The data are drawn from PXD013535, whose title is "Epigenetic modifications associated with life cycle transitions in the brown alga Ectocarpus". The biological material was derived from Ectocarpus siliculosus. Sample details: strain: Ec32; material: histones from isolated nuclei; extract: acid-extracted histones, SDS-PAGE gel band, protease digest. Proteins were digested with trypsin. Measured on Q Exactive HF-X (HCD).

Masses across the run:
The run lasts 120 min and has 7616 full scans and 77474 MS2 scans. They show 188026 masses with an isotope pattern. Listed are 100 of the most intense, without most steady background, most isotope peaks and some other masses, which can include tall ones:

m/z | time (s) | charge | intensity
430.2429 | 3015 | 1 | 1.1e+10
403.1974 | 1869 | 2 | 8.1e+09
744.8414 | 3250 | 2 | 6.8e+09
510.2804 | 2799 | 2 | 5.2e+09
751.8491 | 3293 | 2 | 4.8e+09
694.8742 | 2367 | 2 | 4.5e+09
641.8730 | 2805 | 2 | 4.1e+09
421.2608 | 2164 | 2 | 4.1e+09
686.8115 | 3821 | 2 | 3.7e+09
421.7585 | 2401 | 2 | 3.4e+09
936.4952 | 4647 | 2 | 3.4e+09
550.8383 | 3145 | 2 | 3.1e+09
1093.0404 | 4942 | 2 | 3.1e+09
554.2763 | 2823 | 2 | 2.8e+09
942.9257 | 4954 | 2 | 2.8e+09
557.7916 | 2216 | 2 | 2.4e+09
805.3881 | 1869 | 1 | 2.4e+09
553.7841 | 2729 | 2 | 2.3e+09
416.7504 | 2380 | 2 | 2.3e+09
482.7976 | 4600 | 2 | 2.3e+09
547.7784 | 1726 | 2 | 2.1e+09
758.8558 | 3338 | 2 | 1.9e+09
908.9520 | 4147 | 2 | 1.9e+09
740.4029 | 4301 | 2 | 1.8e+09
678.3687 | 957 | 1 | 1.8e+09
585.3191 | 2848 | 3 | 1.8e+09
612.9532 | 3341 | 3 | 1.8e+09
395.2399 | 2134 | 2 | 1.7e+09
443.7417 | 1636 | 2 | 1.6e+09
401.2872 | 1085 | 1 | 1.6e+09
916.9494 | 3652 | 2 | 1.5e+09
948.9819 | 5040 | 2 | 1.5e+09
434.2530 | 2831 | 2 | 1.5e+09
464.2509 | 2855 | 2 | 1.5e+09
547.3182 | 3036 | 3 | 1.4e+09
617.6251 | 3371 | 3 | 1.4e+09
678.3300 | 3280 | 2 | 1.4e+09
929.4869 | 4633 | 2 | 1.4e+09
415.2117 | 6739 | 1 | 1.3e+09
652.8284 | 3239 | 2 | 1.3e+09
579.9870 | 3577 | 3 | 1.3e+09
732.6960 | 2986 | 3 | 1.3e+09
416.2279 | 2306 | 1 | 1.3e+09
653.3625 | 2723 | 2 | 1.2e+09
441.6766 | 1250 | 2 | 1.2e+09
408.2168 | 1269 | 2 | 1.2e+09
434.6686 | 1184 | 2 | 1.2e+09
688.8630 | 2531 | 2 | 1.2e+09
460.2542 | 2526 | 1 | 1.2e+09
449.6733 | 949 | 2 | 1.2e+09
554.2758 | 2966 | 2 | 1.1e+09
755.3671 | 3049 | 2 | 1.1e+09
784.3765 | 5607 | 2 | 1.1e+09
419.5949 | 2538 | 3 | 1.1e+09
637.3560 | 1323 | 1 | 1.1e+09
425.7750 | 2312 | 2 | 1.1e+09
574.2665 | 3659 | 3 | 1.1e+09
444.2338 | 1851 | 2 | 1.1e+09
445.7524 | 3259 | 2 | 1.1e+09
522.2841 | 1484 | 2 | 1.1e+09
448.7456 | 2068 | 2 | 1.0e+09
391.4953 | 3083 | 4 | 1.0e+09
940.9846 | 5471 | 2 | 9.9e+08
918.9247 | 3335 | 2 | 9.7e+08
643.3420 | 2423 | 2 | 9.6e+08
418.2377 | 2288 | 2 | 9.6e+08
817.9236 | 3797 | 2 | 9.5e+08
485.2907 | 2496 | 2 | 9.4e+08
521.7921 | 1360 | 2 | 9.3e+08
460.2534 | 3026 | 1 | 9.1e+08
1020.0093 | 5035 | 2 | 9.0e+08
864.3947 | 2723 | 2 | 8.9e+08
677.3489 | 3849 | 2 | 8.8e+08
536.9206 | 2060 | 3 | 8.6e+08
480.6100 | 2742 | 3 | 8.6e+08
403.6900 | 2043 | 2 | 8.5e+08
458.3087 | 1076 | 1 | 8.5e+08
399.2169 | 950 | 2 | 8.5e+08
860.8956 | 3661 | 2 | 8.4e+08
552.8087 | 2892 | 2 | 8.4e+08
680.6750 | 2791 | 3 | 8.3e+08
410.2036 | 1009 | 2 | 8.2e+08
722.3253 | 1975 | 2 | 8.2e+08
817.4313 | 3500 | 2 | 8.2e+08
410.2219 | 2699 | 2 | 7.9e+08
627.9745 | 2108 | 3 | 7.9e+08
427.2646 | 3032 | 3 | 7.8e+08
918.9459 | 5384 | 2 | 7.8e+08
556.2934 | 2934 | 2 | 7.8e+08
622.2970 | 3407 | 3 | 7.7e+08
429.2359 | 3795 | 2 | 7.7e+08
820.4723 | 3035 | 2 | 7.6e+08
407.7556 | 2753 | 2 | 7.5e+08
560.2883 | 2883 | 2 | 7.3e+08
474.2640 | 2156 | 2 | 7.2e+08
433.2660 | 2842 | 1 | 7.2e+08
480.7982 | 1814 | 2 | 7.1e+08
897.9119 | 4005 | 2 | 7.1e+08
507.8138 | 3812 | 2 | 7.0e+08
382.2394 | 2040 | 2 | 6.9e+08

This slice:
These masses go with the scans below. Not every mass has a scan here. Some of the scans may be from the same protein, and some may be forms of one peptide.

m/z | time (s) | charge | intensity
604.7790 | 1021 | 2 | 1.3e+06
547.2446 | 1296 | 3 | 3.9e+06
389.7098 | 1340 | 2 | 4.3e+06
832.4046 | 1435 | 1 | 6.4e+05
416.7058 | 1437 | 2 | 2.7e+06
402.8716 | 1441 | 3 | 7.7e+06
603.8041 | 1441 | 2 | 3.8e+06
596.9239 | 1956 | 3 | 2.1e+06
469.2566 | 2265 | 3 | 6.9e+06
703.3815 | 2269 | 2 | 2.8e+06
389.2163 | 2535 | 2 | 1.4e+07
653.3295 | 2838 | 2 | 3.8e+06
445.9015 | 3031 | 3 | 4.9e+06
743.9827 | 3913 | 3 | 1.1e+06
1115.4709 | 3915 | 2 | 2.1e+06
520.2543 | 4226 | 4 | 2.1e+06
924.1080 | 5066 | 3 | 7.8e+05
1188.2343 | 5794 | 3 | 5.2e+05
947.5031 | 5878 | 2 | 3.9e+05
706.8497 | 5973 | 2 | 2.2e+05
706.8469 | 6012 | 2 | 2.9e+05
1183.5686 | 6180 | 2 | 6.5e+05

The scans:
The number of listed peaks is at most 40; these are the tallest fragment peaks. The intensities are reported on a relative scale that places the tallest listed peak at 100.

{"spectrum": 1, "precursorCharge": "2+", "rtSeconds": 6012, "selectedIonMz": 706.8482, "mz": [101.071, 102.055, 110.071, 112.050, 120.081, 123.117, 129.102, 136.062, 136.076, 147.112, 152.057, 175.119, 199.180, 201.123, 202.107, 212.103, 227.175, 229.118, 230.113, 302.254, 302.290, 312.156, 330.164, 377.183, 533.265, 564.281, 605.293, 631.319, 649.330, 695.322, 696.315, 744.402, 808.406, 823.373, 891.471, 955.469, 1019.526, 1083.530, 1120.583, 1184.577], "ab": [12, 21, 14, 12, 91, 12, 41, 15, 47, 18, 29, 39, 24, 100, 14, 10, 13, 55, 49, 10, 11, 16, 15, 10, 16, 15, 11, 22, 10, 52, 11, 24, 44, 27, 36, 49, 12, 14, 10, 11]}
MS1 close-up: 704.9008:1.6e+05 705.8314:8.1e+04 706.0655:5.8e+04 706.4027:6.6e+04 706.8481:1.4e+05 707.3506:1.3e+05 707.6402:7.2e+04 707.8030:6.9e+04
Fragment ions: y(1) = 175.119, y(4) = 564.281, y(5) = 695.322, y(6) = 808.406, y(7) = 955.469, y(8) = 1083.530, y(9) = 1184.577, y(10)(2+) = 649.330, b(2) = 229.118, b(3) = 330.164, b(5) = 605.293, y(5)-CH4SO = 631.319, y(7)-CH4SO = 891.471, y(8)-H2O(2+) = 533.265, y(9)-CH4SO = 1120.583, b(3)-H2O = 312.156, a(2) = 201.123, internal TQ-H2O = 212.103, internal TQ = 230.113, internal TQF = 377.183, imm Q = 101.071, imm E = 102.055, imm F = 120.081
Proposed peptide: DITQFIMEM(ox)LR, almost certain

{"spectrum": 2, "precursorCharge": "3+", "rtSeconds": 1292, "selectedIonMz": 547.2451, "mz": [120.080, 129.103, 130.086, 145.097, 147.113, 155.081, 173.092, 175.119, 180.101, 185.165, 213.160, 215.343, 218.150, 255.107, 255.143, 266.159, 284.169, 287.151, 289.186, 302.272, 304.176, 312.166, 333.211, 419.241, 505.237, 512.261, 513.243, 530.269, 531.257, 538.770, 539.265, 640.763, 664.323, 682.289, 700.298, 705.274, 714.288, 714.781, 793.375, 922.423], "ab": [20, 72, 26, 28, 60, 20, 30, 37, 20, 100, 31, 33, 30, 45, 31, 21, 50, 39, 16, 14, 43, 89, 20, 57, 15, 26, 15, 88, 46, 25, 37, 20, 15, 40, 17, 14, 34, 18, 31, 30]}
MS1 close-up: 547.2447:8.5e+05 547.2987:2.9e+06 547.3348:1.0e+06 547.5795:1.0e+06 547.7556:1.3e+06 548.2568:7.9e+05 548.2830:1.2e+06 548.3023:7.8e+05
Fragment ions: y(1) = 147.113, y(2) = 284.169, y(6) = 700.298, y(11)(2+) = 640.763, y(12)(2+) = 714.288, b(2) = 213.160, y(1)-H2O = 129.103, y(1)-NH3 = 130.086, y(2)-H2O = 266.159, y(6)-H2O = 682.289, y(12)-H2O(2+) = 705.274, b(8)-H2O = 922.423, a(2) = 185.165
Proposed peptide: VLM(ox)DDNVHGM(ox)PDHK, highly likely

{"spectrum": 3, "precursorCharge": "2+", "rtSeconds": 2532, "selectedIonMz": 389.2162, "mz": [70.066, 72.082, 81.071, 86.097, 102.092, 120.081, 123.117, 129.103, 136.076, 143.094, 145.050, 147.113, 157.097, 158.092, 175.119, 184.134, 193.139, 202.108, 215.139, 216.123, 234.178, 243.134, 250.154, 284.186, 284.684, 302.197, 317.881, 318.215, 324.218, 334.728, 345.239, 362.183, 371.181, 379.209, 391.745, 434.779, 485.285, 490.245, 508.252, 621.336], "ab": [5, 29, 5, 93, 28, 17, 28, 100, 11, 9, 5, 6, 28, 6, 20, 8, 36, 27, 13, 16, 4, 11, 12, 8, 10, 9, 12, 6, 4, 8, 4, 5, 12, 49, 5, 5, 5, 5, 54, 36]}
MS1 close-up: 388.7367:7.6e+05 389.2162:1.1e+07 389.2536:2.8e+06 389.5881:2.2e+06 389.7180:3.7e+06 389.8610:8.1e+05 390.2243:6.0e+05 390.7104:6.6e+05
Fragment ions: y(1) = 175.119, y(3) = 379.209, y(4) = 508.252, y(5) = 621.336, b(2) = 157.097, y(1)-NH3 = 158.092, y(3)-NH3 = 362.183, y(4)-H2O = 490.245, a(2) = 129.103, internal IE-CO = 215.139, internal IE = 243.134, imm V = 72.082, imm L/I = 86.097, imm F = 120.081
Proposed peptide: GVIEGFR, more likely than not

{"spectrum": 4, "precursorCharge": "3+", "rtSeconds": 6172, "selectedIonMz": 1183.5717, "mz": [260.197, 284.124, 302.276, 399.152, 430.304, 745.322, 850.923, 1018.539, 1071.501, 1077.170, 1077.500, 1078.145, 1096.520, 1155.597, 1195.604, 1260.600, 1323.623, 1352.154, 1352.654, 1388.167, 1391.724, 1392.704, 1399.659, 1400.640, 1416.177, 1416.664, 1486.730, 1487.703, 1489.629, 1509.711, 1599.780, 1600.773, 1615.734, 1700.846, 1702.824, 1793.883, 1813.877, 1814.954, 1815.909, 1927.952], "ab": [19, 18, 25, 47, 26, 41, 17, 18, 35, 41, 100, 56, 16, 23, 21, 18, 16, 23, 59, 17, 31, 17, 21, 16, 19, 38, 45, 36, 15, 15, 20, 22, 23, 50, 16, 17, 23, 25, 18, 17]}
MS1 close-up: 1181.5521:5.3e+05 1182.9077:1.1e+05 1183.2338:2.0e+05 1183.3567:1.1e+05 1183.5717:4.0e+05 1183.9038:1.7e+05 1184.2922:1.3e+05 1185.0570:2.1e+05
Fragment ions: y(2) = 260.197, y(4) = 430.304, y(9) = 1018.539, y(10) = 1155.597, y(12) = 1399.659, y(13) = 1486.730, y(14) = 1599.780, y(15) = 1700.846, y(15)(2+) = 850.923, y(22)(2+) = 1260.600, internal PDA = 284.124, internal PDAD = 399.152, y(14) isotope = 1600.773
Proposed peptide: FGLPDADGAGGAC(cam)TNAM(ox)LLTLSDEHSDSWLGLLK, highly likely

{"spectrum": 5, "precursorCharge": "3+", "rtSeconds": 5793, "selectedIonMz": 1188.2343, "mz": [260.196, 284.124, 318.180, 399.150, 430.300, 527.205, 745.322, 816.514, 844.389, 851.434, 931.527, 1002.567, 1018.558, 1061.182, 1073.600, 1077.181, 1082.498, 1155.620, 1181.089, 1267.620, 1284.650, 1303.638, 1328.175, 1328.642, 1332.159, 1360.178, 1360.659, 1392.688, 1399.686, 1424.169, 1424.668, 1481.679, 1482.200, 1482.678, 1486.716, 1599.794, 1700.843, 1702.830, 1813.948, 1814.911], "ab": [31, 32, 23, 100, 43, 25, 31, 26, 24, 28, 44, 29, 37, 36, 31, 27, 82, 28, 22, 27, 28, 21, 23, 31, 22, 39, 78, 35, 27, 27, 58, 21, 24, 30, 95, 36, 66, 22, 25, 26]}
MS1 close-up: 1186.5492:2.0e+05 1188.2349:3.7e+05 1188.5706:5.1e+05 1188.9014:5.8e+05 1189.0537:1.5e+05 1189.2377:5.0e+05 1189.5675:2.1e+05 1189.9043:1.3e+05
Relative to scan 4, this peptide measures about 13.99 Da heavier. Recurring here: that scan's y(2), y(4), y(9), y(10), y(12), y(13), y(14) and y(15). Moved by the same mass, divided by the ion's charge: that scan's y(22)(2+) to 1267.620.
Fragment ions: y(2) = 260.196, y(4) = 430.300, y(7) = 816.514, y(8) = 931.527, y(9) = 1018.558, y(10) = 1155.620, y(11) = 1284.650, y(12) = 1399.686, y(13) = 1486.716, y(14) = 1599.794, y(15) = 1700.843, y(16) = 1813.948, y(22)(2+) = 1267.620, y(25)(2+) = 1360.178, y(27)(2+) = 1424.169, y(28)(2+) = 1481.679, b(3) = 318.180, b(9) = 844.389, internal PDA = 284.124, internal PDAD = 399.150, y(27)(2+) isotope = 1424.668
Proposed peptide: FGLPDADGAGGAC(pam)TNAM(ox)LLTLSDEHSDSWLGLLK, more likely than not

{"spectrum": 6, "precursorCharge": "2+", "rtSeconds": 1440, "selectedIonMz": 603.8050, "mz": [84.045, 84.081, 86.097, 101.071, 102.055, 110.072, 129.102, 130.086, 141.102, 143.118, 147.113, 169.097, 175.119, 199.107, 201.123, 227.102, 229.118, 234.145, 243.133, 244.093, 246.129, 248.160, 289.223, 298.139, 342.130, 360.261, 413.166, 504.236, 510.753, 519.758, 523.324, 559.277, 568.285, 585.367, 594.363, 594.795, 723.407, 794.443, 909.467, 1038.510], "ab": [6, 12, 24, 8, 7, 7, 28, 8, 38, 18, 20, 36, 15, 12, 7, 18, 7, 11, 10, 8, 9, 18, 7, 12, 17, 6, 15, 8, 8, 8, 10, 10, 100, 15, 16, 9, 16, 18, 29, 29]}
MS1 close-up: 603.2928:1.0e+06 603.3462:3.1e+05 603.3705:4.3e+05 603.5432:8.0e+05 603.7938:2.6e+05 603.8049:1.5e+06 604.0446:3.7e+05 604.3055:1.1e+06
Fragment ions: y(1) = 147.113, y(2) = 289.223, y(3) = 360.261, y(4) = 523.324, y(5) = 594.363, y(6) = 723.407, y(7) = 794.443, y(8) = 909.467, y(9) = 1038.510, y(9)(2+) = 519.758, y(10)(2+) = 568.285, b(2) = 169.097, b(3) = 298.139, b(4) = 413.166, y(1)-H2O = 129.102, y(1)-NH3 = 130.086, y(9)-H2O(2+) = 510.753, y(10)-H2O(2+) = 559.277, a(2) = 141.102, precursor-H2O(2+) = 594.795, internal PE-CO = 199.107, internal PE = 227.102, internal PED = 342.130, imm E-H2O = 84.045, imm K-NH3 = 84.081, imm E = 102.055
Proposed peptide: APEDAEAYAK(me)K, highly likely

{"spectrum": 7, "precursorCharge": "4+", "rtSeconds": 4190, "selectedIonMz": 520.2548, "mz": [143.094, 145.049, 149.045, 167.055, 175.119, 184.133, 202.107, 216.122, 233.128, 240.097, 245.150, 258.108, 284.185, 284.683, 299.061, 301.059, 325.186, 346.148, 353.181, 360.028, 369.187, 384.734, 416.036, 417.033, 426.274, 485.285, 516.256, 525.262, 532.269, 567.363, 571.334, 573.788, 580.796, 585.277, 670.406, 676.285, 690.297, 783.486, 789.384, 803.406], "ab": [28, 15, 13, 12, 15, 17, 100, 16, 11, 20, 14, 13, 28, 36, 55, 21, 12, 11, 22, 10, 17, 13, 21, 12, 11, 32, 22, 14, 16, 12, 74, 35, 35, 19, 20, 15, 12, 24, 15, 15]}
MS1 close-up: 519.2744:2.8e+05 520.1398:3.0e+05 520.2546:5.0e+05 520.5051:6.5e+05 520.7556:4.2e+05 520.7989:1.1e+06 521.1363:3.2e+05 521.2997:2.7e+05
Fragment ions: no assignments
Proposed peptide: unidentified

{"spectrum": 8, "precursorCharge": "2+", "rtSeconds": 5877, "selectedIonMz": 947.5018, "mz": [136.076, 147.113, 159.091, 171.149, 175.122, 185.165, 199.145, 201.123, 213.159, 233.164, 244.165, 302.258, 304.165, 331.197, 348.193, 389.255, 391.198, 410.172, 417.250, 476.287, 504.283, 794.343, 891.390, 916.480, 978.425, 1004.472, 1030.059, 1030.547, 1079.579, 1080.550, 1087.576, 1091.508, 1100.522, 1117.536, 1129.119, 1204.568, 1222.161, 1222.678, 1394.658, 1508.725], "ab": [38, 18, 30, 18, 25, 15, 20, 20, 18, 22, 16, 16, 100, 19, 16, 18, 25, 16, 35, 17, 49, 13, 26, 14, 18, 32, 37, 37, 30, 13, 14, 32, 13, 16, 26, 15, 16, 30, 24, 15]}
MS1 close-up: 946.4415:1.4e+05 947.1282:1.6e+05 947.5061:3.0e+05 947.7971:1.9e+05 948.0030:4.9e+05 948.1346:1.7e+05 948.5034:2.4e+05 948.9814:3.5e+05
Fragment ions: no assignments
Proposed peptide: no confident match

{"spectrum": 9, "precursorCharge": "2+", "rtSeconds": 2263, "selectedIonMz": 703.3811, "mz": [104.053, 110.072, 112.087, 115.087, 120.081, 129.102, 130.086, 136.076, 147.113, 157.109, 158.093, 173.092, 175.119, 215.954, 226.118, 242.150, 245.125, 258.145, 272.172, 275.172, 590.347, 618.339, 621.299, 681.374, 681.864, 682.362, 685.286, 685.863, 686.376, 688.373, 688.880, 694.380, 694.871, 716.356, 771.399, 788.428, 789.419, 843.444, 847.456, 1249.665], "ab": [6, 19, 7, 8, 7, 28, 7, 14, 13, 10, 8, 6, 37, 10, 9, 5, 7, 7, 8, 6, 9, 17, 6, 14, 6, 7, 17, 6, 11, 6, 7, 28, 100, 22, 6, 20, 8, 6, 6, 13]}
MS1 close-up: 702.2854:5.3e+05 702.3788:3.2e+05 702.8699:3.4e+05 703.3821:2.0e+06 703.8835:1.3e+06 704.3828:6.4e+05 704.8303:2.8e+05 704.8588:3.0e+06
Fragment ions: y(1) = 175.119, y(7) = 788.428, y(11) = 1249.665, b(5) = 618.339, b(7) = 843.444, y(1)-H2O = 157.109, y(1)-NH3 = 158.093, y(2)-NH3 = 245.125, y(7)-NH3 = 771.399, precursor-H2O(2+) = 694.380, precursor-NH3(2+) = 694.871, internal PQ = 226.118, internal QL = 242.150, imm R-NH3 = 112.087, imm F = 120.081
Proposed peptide: RFSQVPQLSTSR, highly likely

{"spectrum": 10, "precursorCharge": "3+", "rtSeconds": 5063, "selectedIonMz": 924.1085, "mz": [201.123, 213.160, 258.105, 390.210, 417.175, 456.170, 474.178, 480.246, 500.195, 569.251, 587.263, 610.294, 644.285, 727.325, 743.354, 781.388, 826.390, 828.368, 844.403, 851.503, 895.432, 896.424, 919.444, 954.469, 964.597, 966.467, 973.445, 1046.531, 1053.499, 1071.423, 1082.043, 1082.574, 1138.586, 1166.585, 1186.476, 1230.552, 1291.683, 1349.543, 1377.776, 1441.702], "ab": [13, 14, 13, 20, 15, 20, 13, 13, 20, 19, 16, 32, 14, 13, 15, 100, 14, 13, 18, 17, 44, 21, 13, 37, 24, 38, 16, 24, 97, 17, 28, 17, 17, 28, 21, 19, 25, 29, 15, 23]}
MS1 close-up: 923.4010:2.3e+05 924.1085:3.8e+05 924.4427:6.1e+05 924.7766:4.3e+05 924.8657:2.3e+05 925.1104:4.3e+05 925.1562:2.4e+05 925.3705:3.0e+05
Fragment ions: y(4) = 480.246, y(7) = 781.388, y(8) = 895.432, y(9) = 966.467, y(10) = 1053.499, y(11) = 1166.585, y(14) = 1441.702, b(5) = 474.178, b(6) = 587.263, b(9) = 844.403, b(10) = 973.445, b(13) = 1230.552, y(2)-NH3 = 201.123, b(5)-H2O = 456.170, b(6)-H2O = 569.251, b(8)-H2O = 727.325, b(9)-H2O = 826.390, internal PGFD = 417.175
Proposed peptide: ADEGTISAVEAGEVSSTISANPGFDFAK, highly likely

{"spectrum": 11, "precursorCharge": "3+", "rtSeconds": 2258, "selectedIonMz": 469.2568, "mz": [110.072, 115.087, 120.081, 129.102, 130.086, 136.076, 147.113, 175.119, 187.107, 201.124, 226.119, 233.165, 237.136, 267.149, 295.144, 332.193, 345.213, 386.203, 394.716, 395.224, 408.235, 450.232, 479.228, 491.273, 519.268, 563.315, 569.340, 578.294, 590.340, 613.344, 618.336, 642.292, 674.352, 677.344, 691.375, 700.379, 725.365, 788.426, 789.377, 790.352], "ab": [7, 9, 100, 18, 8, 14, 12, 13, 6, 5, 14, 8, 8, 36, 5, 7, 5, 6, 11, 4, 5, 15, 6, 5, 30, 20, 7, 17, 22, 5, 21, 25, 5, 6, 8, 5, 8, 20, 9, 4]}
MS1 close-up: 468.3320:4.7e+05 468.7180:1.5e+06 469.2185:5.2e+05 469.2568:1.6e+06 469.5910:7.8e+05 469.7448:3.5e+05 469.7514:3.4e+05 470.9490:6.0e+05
The same neutral mass as scan 9, in a different charge state and at about the same time. Shared peaks include scan 9's b(5), y(1) and y(7).
Fragment ions: y(1) = 175.119, y(4) = 450.232, y(5) = 563.315, y(6) = 691.375, y(7) = 788.426, y(7)(2+) = 394.716, b(4) = 519.268, b(5) = 618.336, y(6)-NH3 = 674.352, y(7)-NH3(2+) = 386.203, a(4) = 491.273, a(5) = 590.340, internal LS = 201.124, internal PQ = 226.119, imm F = 120.081
Proposed peptide: RFSQVPQLSTSR, almost certain

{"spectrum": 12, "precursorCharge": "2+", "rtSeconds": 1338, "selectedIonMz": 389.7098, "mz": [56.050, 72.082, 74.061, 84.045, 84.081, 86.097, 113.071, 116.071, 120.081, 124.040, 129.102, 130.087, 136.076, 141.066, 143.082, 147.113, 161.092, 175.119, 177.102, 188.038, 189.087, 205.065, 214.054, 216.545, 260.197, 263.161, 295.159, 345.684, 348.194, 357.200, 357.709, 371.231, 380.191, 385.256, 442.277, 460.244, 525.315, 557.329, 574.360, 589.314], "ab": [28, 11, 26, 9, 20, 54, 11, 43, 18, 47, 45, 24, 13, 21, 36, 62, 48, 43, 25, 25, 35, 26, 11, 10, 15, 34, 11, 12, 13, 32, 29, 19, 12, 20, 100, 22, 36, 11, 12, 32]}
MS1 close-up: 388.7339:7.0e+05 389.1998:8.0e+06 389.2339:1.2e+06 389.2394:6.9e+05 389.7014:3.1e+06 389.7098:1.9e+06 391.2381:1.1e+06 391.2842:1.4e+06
Fragment ions: y(1) = 147.113, y(2) = 260.197, y(5) = 574.360, b(2) = 205.065, y(1)-H2O = 129.102, y(1)-NH3 = 130.087, y(5)-NH3 = 557.329, b(2)-CH4SO = 141.066, precursor-CH4SO(2+) = 357.709, imm V = 72.082, imm Q-NH3 = 84.045, imm K-NH3 = 84.081, imm L/I = 86.097
Proposed peptide: GM(ox)QSVLK, about even

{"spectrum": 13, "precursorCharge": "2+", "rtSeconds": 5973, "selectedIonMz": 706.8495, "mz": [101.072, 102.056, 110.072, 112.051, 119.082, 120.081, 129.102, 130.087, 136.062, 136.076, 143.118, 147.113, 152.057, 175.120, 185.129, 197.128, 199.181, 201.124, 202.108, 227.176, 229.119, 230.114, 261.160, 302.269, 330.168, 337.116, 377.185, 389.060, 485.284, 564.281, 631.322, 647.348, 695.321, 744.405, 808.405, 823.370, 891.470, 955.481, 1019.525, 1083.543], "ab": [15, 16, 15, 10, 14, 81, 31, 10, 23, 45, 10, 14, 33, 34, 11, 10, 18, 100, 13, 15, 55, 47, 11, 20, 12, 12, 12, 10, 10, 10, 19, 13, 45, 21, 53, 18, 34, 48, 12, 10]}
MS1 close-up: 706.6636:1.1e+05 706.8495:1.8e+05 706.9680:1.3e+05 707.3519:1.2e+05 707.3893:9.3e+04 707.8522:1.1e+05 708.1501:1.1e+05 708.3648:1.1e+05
Same precursor as scan 1. The peaks in common include that scan's b(2), b(3), y(1), y(4), y(5), y(6), y(7) and y(8).
Fragment ions: y(1) = 175.120, y(4) = 564.281, y(5) = 695.321, y(6) = 808.405, y(7) = 955.481, y(8) = 1083.543, b(2) = 229.119, b(3) = 330.168, y(5)-CH4SO = 631.322, y(6)-CH4SO = 744.405, a(2) = 201.124, internal TQ = 230.114, internal FI = 261.160, internal TQF = 377.185, imm Q = 101.072, imm E = 102.056, imm F = 120.081
Proposed peptide: DITQFIMEM(ox)LR, highly likely

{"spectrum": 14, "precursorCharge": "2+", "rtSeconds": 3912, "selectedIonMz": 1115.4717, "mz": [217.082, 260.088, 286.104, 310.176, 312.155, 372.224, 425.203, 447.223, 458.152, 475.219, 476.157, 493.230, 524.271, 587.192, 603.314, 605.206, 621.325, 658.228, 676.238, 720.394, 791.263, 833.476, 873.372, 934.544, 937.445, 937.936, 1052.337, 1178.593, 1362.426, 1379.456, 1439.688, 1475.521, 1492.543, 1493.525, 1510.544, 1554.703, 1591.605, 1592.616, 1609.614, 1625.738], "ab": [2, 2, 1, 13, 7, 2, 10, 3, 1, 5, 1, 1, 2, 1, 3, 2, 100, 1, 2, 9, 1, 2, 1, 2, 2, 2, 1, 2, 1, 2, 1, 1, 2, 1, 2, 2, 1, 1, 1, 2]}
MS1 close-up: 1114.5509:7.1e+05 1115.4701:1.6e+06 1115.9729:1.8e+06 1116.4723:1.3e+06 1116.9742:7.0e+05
Fragment ions: y(2) = 310.176, y(3) = 425.203, y(4) = 524.271, y(5) = 621.325, y(6) = 720.394, y(7) = 833.476, y(10) = 1178.593, y(13) = 1554.703, y(14) = 1625.738, b(2) = 217.082, b(5) = 476.157, b(6) = 605.206, b(7) = 676.238, b(8) = 791.263, b(10) = 1052.337, b(14) = 1510.544, b(15) = 1609.614, y(5)-H2O = 603.314, b(3)-H2O = 286.104, b(5)-H2O = 458.152, b(6)-H2O = 587.192, b(7)-H2O = 658.228, b(13)-H2O = 1379.456, b(14)-H2O = 1492.543, b(14)-NH3 = 1493.525, b(15)-H2O = 1591.605, internal SGD = 260.088, internal PVD = 312.155, internal PVDY = 475.219, b(15)-H2O isotope = 1592.616
Proposed peptide: DTSGDEADNM(ox)DETLVPVDYK, almost certain

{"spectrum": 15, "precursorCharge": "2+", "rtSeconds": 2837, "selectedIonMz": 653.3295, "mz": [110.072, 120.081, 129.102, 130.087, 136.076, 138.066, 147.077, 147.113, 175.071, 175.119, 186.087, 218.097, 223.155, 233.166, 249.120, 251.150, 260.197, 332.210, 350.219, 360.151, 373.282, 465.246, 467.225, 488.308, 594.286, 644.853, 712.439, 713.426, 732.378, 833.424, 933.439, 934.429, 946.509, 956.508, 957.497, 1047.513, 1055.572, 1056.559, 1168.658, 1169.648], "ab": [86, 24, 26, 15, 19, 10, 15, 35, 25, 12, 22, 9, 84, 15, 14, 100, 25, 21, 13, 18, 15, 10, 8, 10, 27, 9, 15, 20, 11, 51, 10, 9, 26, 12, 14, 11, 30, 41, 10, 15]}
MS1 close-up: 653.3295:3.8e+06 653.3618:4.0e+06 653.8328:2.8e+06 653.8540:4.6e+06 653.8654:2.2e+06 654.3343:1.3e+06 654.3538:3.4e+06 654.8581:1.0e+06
Fragment ions: y(1) = 147.113, y(2) = 260.197, y(3) = 373.282, y(6) = 732.378, y(7) = 833.424, y(8) = 946.509, b(2) = 175.071, b(4) = 360.151, y(1)-H2O = 129.102, y(1)-NH3 = 130.087, y(8)-NH3(2+) = 465.246, y(9)-H2O = 1056.559, a(2) = 147.077
Proposed peptide: SSGQITDDEILK, almost certain
Another precursor seems to contribute: HLVDEPQNLIK [z=2] - b(2) = 251.150, b(3) = 350.219, b(5) = 594.286, y(6) = 712.439, b(8) = 933.439, y(8) = 956.508, y(9) = 1055.572, y(10) = 1168.658

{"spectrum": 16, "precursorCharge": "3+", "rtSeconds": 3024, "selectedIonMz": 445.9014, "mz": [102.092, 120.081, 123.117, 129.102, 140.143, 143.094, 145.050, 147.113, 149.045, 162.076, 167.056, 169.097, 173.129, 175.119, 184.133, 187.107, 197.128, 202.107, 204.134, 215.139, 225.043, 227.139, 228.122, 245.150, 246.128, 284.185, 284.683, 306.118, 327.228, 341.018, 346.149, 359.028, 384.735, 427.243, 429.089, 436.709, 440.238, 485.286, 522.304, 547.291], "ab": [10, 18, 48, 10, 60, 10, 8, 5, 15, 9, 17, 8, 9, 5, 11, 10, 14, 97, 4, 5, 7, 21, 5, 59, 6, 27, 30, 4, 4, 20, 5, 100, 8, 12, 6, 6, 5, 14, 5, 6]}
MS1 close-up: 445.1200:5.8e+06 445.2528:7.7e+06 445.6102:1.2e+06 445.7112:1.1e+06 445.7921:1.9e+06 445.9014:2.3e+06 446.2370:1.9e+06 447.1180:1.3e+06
Fragment ions: y(1) = 175.119, y(4) = 522.304, y(7)(2+) = 440.238, y(9)(2+) = 547.291, a(2) = 215.139, imm F = 120.081
Proposed peptide: EIDVNDKFSLR, highly likely

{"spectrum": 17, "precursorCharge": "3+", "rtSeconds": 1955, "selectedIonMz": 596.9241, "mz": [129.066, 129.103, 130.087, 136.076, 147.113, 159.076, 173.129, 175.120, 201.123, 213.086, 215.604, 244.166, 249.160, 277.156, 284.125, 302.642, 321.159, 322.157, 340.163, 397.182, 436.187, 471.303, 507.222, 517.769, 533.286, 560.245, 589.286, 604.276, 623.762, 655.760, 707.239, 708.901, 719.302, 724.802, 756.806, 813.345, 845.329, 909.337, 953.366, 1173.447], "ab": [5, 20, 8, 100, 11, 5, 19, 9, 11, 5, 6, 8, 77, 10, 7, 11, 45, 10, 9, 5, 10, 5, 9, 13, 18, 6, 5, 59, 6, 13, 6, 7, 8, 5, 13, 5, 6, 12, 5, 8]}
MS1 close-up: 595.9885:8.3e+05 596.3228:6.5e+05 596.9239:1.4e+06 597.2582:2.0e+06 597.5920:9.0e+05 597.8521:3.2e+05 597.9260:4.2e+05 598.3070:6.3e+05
Fragment ions: y(1) = 147.113, y(2) = 321.159, y(3) = 436.187, y(4) = 507.222, y(5) = 604.276, y(5)(2+) = 302.642, y(6) = 719.302, y(8) = 953.366, y(10) = 1173.447, y(11)(2+) = 655.760, y(13)(2+) = 756.806, y(14)(2+) = 813.345, b(2) = 277.156, y(1)-H2O = 129.103, y(1)-NH3 = 130.087, y(11)-CH4SO(2+) = 623.762, a(2) = 249.160, internal DP = 213.086, internal DPA = 284.125, internal TTH = 340.163, internal TTHG = 397.182, imm Y = 136.076
Proposed peptide: YITTHGYSM(ox)DPADC(pam)K, highly likely

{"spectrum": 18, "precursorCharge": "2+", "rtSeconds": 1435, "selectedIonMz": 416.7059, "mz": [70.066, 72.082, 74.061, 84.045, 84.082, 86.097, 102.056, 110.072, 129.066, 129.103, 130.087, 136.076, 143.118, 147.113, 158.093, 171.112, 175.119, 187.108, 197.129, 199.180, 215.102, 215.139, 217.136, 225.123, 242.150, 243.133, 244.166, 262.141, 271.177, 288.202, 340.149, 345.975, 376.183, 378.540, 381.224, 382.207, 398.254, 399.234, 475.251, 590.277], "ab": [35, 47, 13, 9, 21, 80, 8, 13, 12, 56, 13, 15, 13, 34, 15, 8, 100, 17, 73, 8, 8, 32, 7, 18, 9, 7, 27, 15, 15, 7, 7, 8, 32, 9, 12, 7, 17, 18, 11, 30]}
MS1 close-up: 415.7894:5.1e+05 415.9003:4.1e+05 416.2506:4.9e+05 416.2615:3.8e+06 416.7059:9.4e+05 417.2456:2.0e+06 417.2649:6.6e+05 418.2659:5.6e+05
Fragment ions: y(1) = 147.113, y(2) = 262.141, y(3) = 376.183, y(4) = 475.251, y(5) = 590.277, b(2) = 243.133, y(1)-H2O = 129.103, y(1)-NH3 = 130.087, b(2)-H2O = 225.123, b(3)-H2O = 340.149, a(1) = 102.056, a(2) = 215.139, imm V = 72.082, imm E-H2O = 84.045, imm K-NH3 = 84.082, imm L/I = 86.097
Proposed peptide: EIDVNDK, highly likely

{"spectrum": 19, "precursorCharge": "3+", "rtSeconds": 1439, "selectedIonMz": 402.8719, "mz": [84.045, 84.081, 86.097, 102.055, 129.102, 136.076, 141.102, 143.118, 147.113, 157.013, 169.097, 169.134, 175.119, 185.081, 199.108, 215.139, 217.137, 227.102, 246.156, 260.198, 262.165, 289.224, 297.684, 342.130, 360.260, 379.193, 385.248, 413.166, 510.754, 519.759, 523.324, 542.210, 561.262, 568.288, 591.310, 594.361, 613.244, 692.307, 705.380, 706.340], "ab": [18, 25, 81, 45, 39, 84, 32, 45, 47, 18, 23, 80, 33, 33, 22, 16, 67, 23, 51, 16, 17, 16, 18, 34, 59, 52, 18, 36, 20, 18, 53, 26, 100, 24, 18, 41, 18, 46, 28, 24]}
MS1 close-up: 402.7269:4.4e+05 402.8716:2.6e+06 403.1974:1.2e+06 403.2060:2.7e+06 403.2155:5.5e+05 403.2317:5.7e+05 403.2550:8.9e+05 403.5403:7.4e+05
Same neutral mass as scan 6, in a different charge state and at about the same time. The peaks in common include that scan's b(4), y(1), y(2), y(3), y(4), y(5), y(9)(2+) and y(10)(2+).
Fragment ions: y(1) = 147.113, y(2) = 289.224, y(3) = 360.260, y(4) = 523.324, y(4)(2+) = 262.165, y(5) = 594.361, y(5)(2+) = 297.684, y(9)(2+) = 519.759, y(10)(2+) = 568.288, y(10)(3+) = 379.193, b(2) = 169.097, b(4) = 413.166, b(6) = 613.244, y(1)-H2O = 129.102, y(9)-H2O(2+) = 510.754, a(2) = 141.102, internal PED = 342.130, internal PEDAE = 542.210, imm E-H2O = 84.045, imm K-NH3 = 84.081, imm E = 102.055, imm Y = 136.076
Proposed peptide: APEDAEAYAK(me)K, highly likely

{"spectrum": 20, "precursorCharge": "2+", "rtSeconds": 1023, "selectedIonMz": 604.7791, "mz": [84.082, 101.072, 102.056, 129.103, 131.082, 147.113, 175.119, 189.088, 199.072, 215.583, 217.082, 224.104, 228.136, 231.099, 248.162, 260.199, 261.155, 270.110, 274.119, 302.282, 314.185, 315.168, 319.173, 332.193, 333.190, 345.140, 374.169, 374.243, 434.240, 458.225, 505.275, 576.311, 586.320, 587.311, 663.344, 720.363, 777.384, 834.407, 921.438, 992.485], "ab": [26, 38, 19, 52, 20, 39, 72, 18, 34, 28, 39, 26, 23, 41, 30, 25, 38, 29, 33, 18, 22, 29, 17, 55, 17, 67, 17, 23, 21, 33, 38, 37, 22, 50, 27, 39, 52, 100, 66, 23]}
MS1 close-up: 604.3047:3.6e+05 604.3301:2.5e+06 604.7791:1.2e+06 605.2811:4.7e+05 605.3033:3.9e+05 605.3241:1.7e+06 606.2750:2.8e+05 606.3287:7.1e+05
Fragment ions: y(1) = 175.119, y(3) = 333.190, y(4) = 434.240, y(5) = 505.275, y(6) = 576.311, y(7) = 663.344, y(8) = 720.363, y(9) = 777.384, y(10) = 834.407, y(11) = 921.438, y(12) = 992.485, b(2) = 217.082, b(2)-H2O = 199.072, b(3)-H2O = 270.110, a(1) = 102.056, a(2) = 189.088
Proposed peptide: ESASGGGSAATGTR, almost certain

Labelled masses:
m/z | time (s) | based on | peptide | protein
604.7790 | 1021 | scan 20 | ESASGGGSAATGTR | MCP
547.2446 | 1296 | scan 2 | VLM(ox)DDNVHGM(ox)PDHK | MCP
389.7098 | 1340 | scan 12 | GM(ox)QSVLK (uncertain) | MCP, if the peptide is right
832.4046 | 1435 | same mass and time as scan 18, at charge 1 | EIDVNDK | MCP
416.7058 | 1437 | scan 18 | EIDVNDK | MCP
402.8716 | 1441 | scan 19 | APEDAEAYAK(me)K | MCP
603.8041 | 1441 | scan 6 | APEDAEAYAK(me)K | MCP
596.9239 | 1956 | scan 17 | YITTHGYSM(ox)DPADC(pam)K | MCP
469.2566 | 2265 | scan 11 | RFSQVPQLSTSR | MCP
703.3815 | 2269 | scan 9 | RFSQVPQLSTSR | MCP
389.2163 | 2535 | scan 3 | GVIEGFR (uncertain) | MCP, if the peptide is right
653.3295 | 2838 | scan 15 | SSGQITDDEILK | MCP
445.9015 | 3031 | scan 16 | EIDVNDKFSLR | MCP
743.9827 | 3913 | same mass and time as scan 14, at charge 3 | DTSGDEADNM(ox)DETLVPVDYK | MCP
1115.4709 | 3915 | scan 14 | DTSGDEADNM(ox)DETLVPVDYK | MCP
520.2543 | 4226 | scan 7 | unknown | -
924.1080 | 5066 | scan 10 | ADEGTISAVEAGEVSSTISANPGFDFAK | MCP
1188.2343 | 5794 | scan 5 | FGLPDADGAGGAC(pam)TNAM(ox)LLTLSDEHSDSWLGLLK (uncertain) | MCP, if the peptide is right
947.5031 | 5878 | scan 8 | unknown | -
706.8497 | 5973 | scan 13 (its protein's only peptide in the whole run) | DITQFIMEM(ox)LR | ARP3 (rests on one peptide)
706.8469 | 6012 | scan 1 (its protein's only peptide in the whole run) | DITQFIMEM(ox)LR | ARP3 (rests on one peptide)
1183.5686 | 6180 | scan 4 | FGLPDADGAGGAC(cam)TNAM(ox)LLTLSDEHSDSWLGLLK | MCP

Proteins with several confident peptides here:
- Scans 2, 4, 6, 9, 10, 11, 14, 15, 16, 17, 18, 19 and 20: 11 peptides of Metacapase (MCP, D7G0P1). These scans cover residues 30-54, 84-117, 127-149, 186-214, 246-277 and 310-337 of its 363 residues. Scans 3, 5 and 12 may belong here too.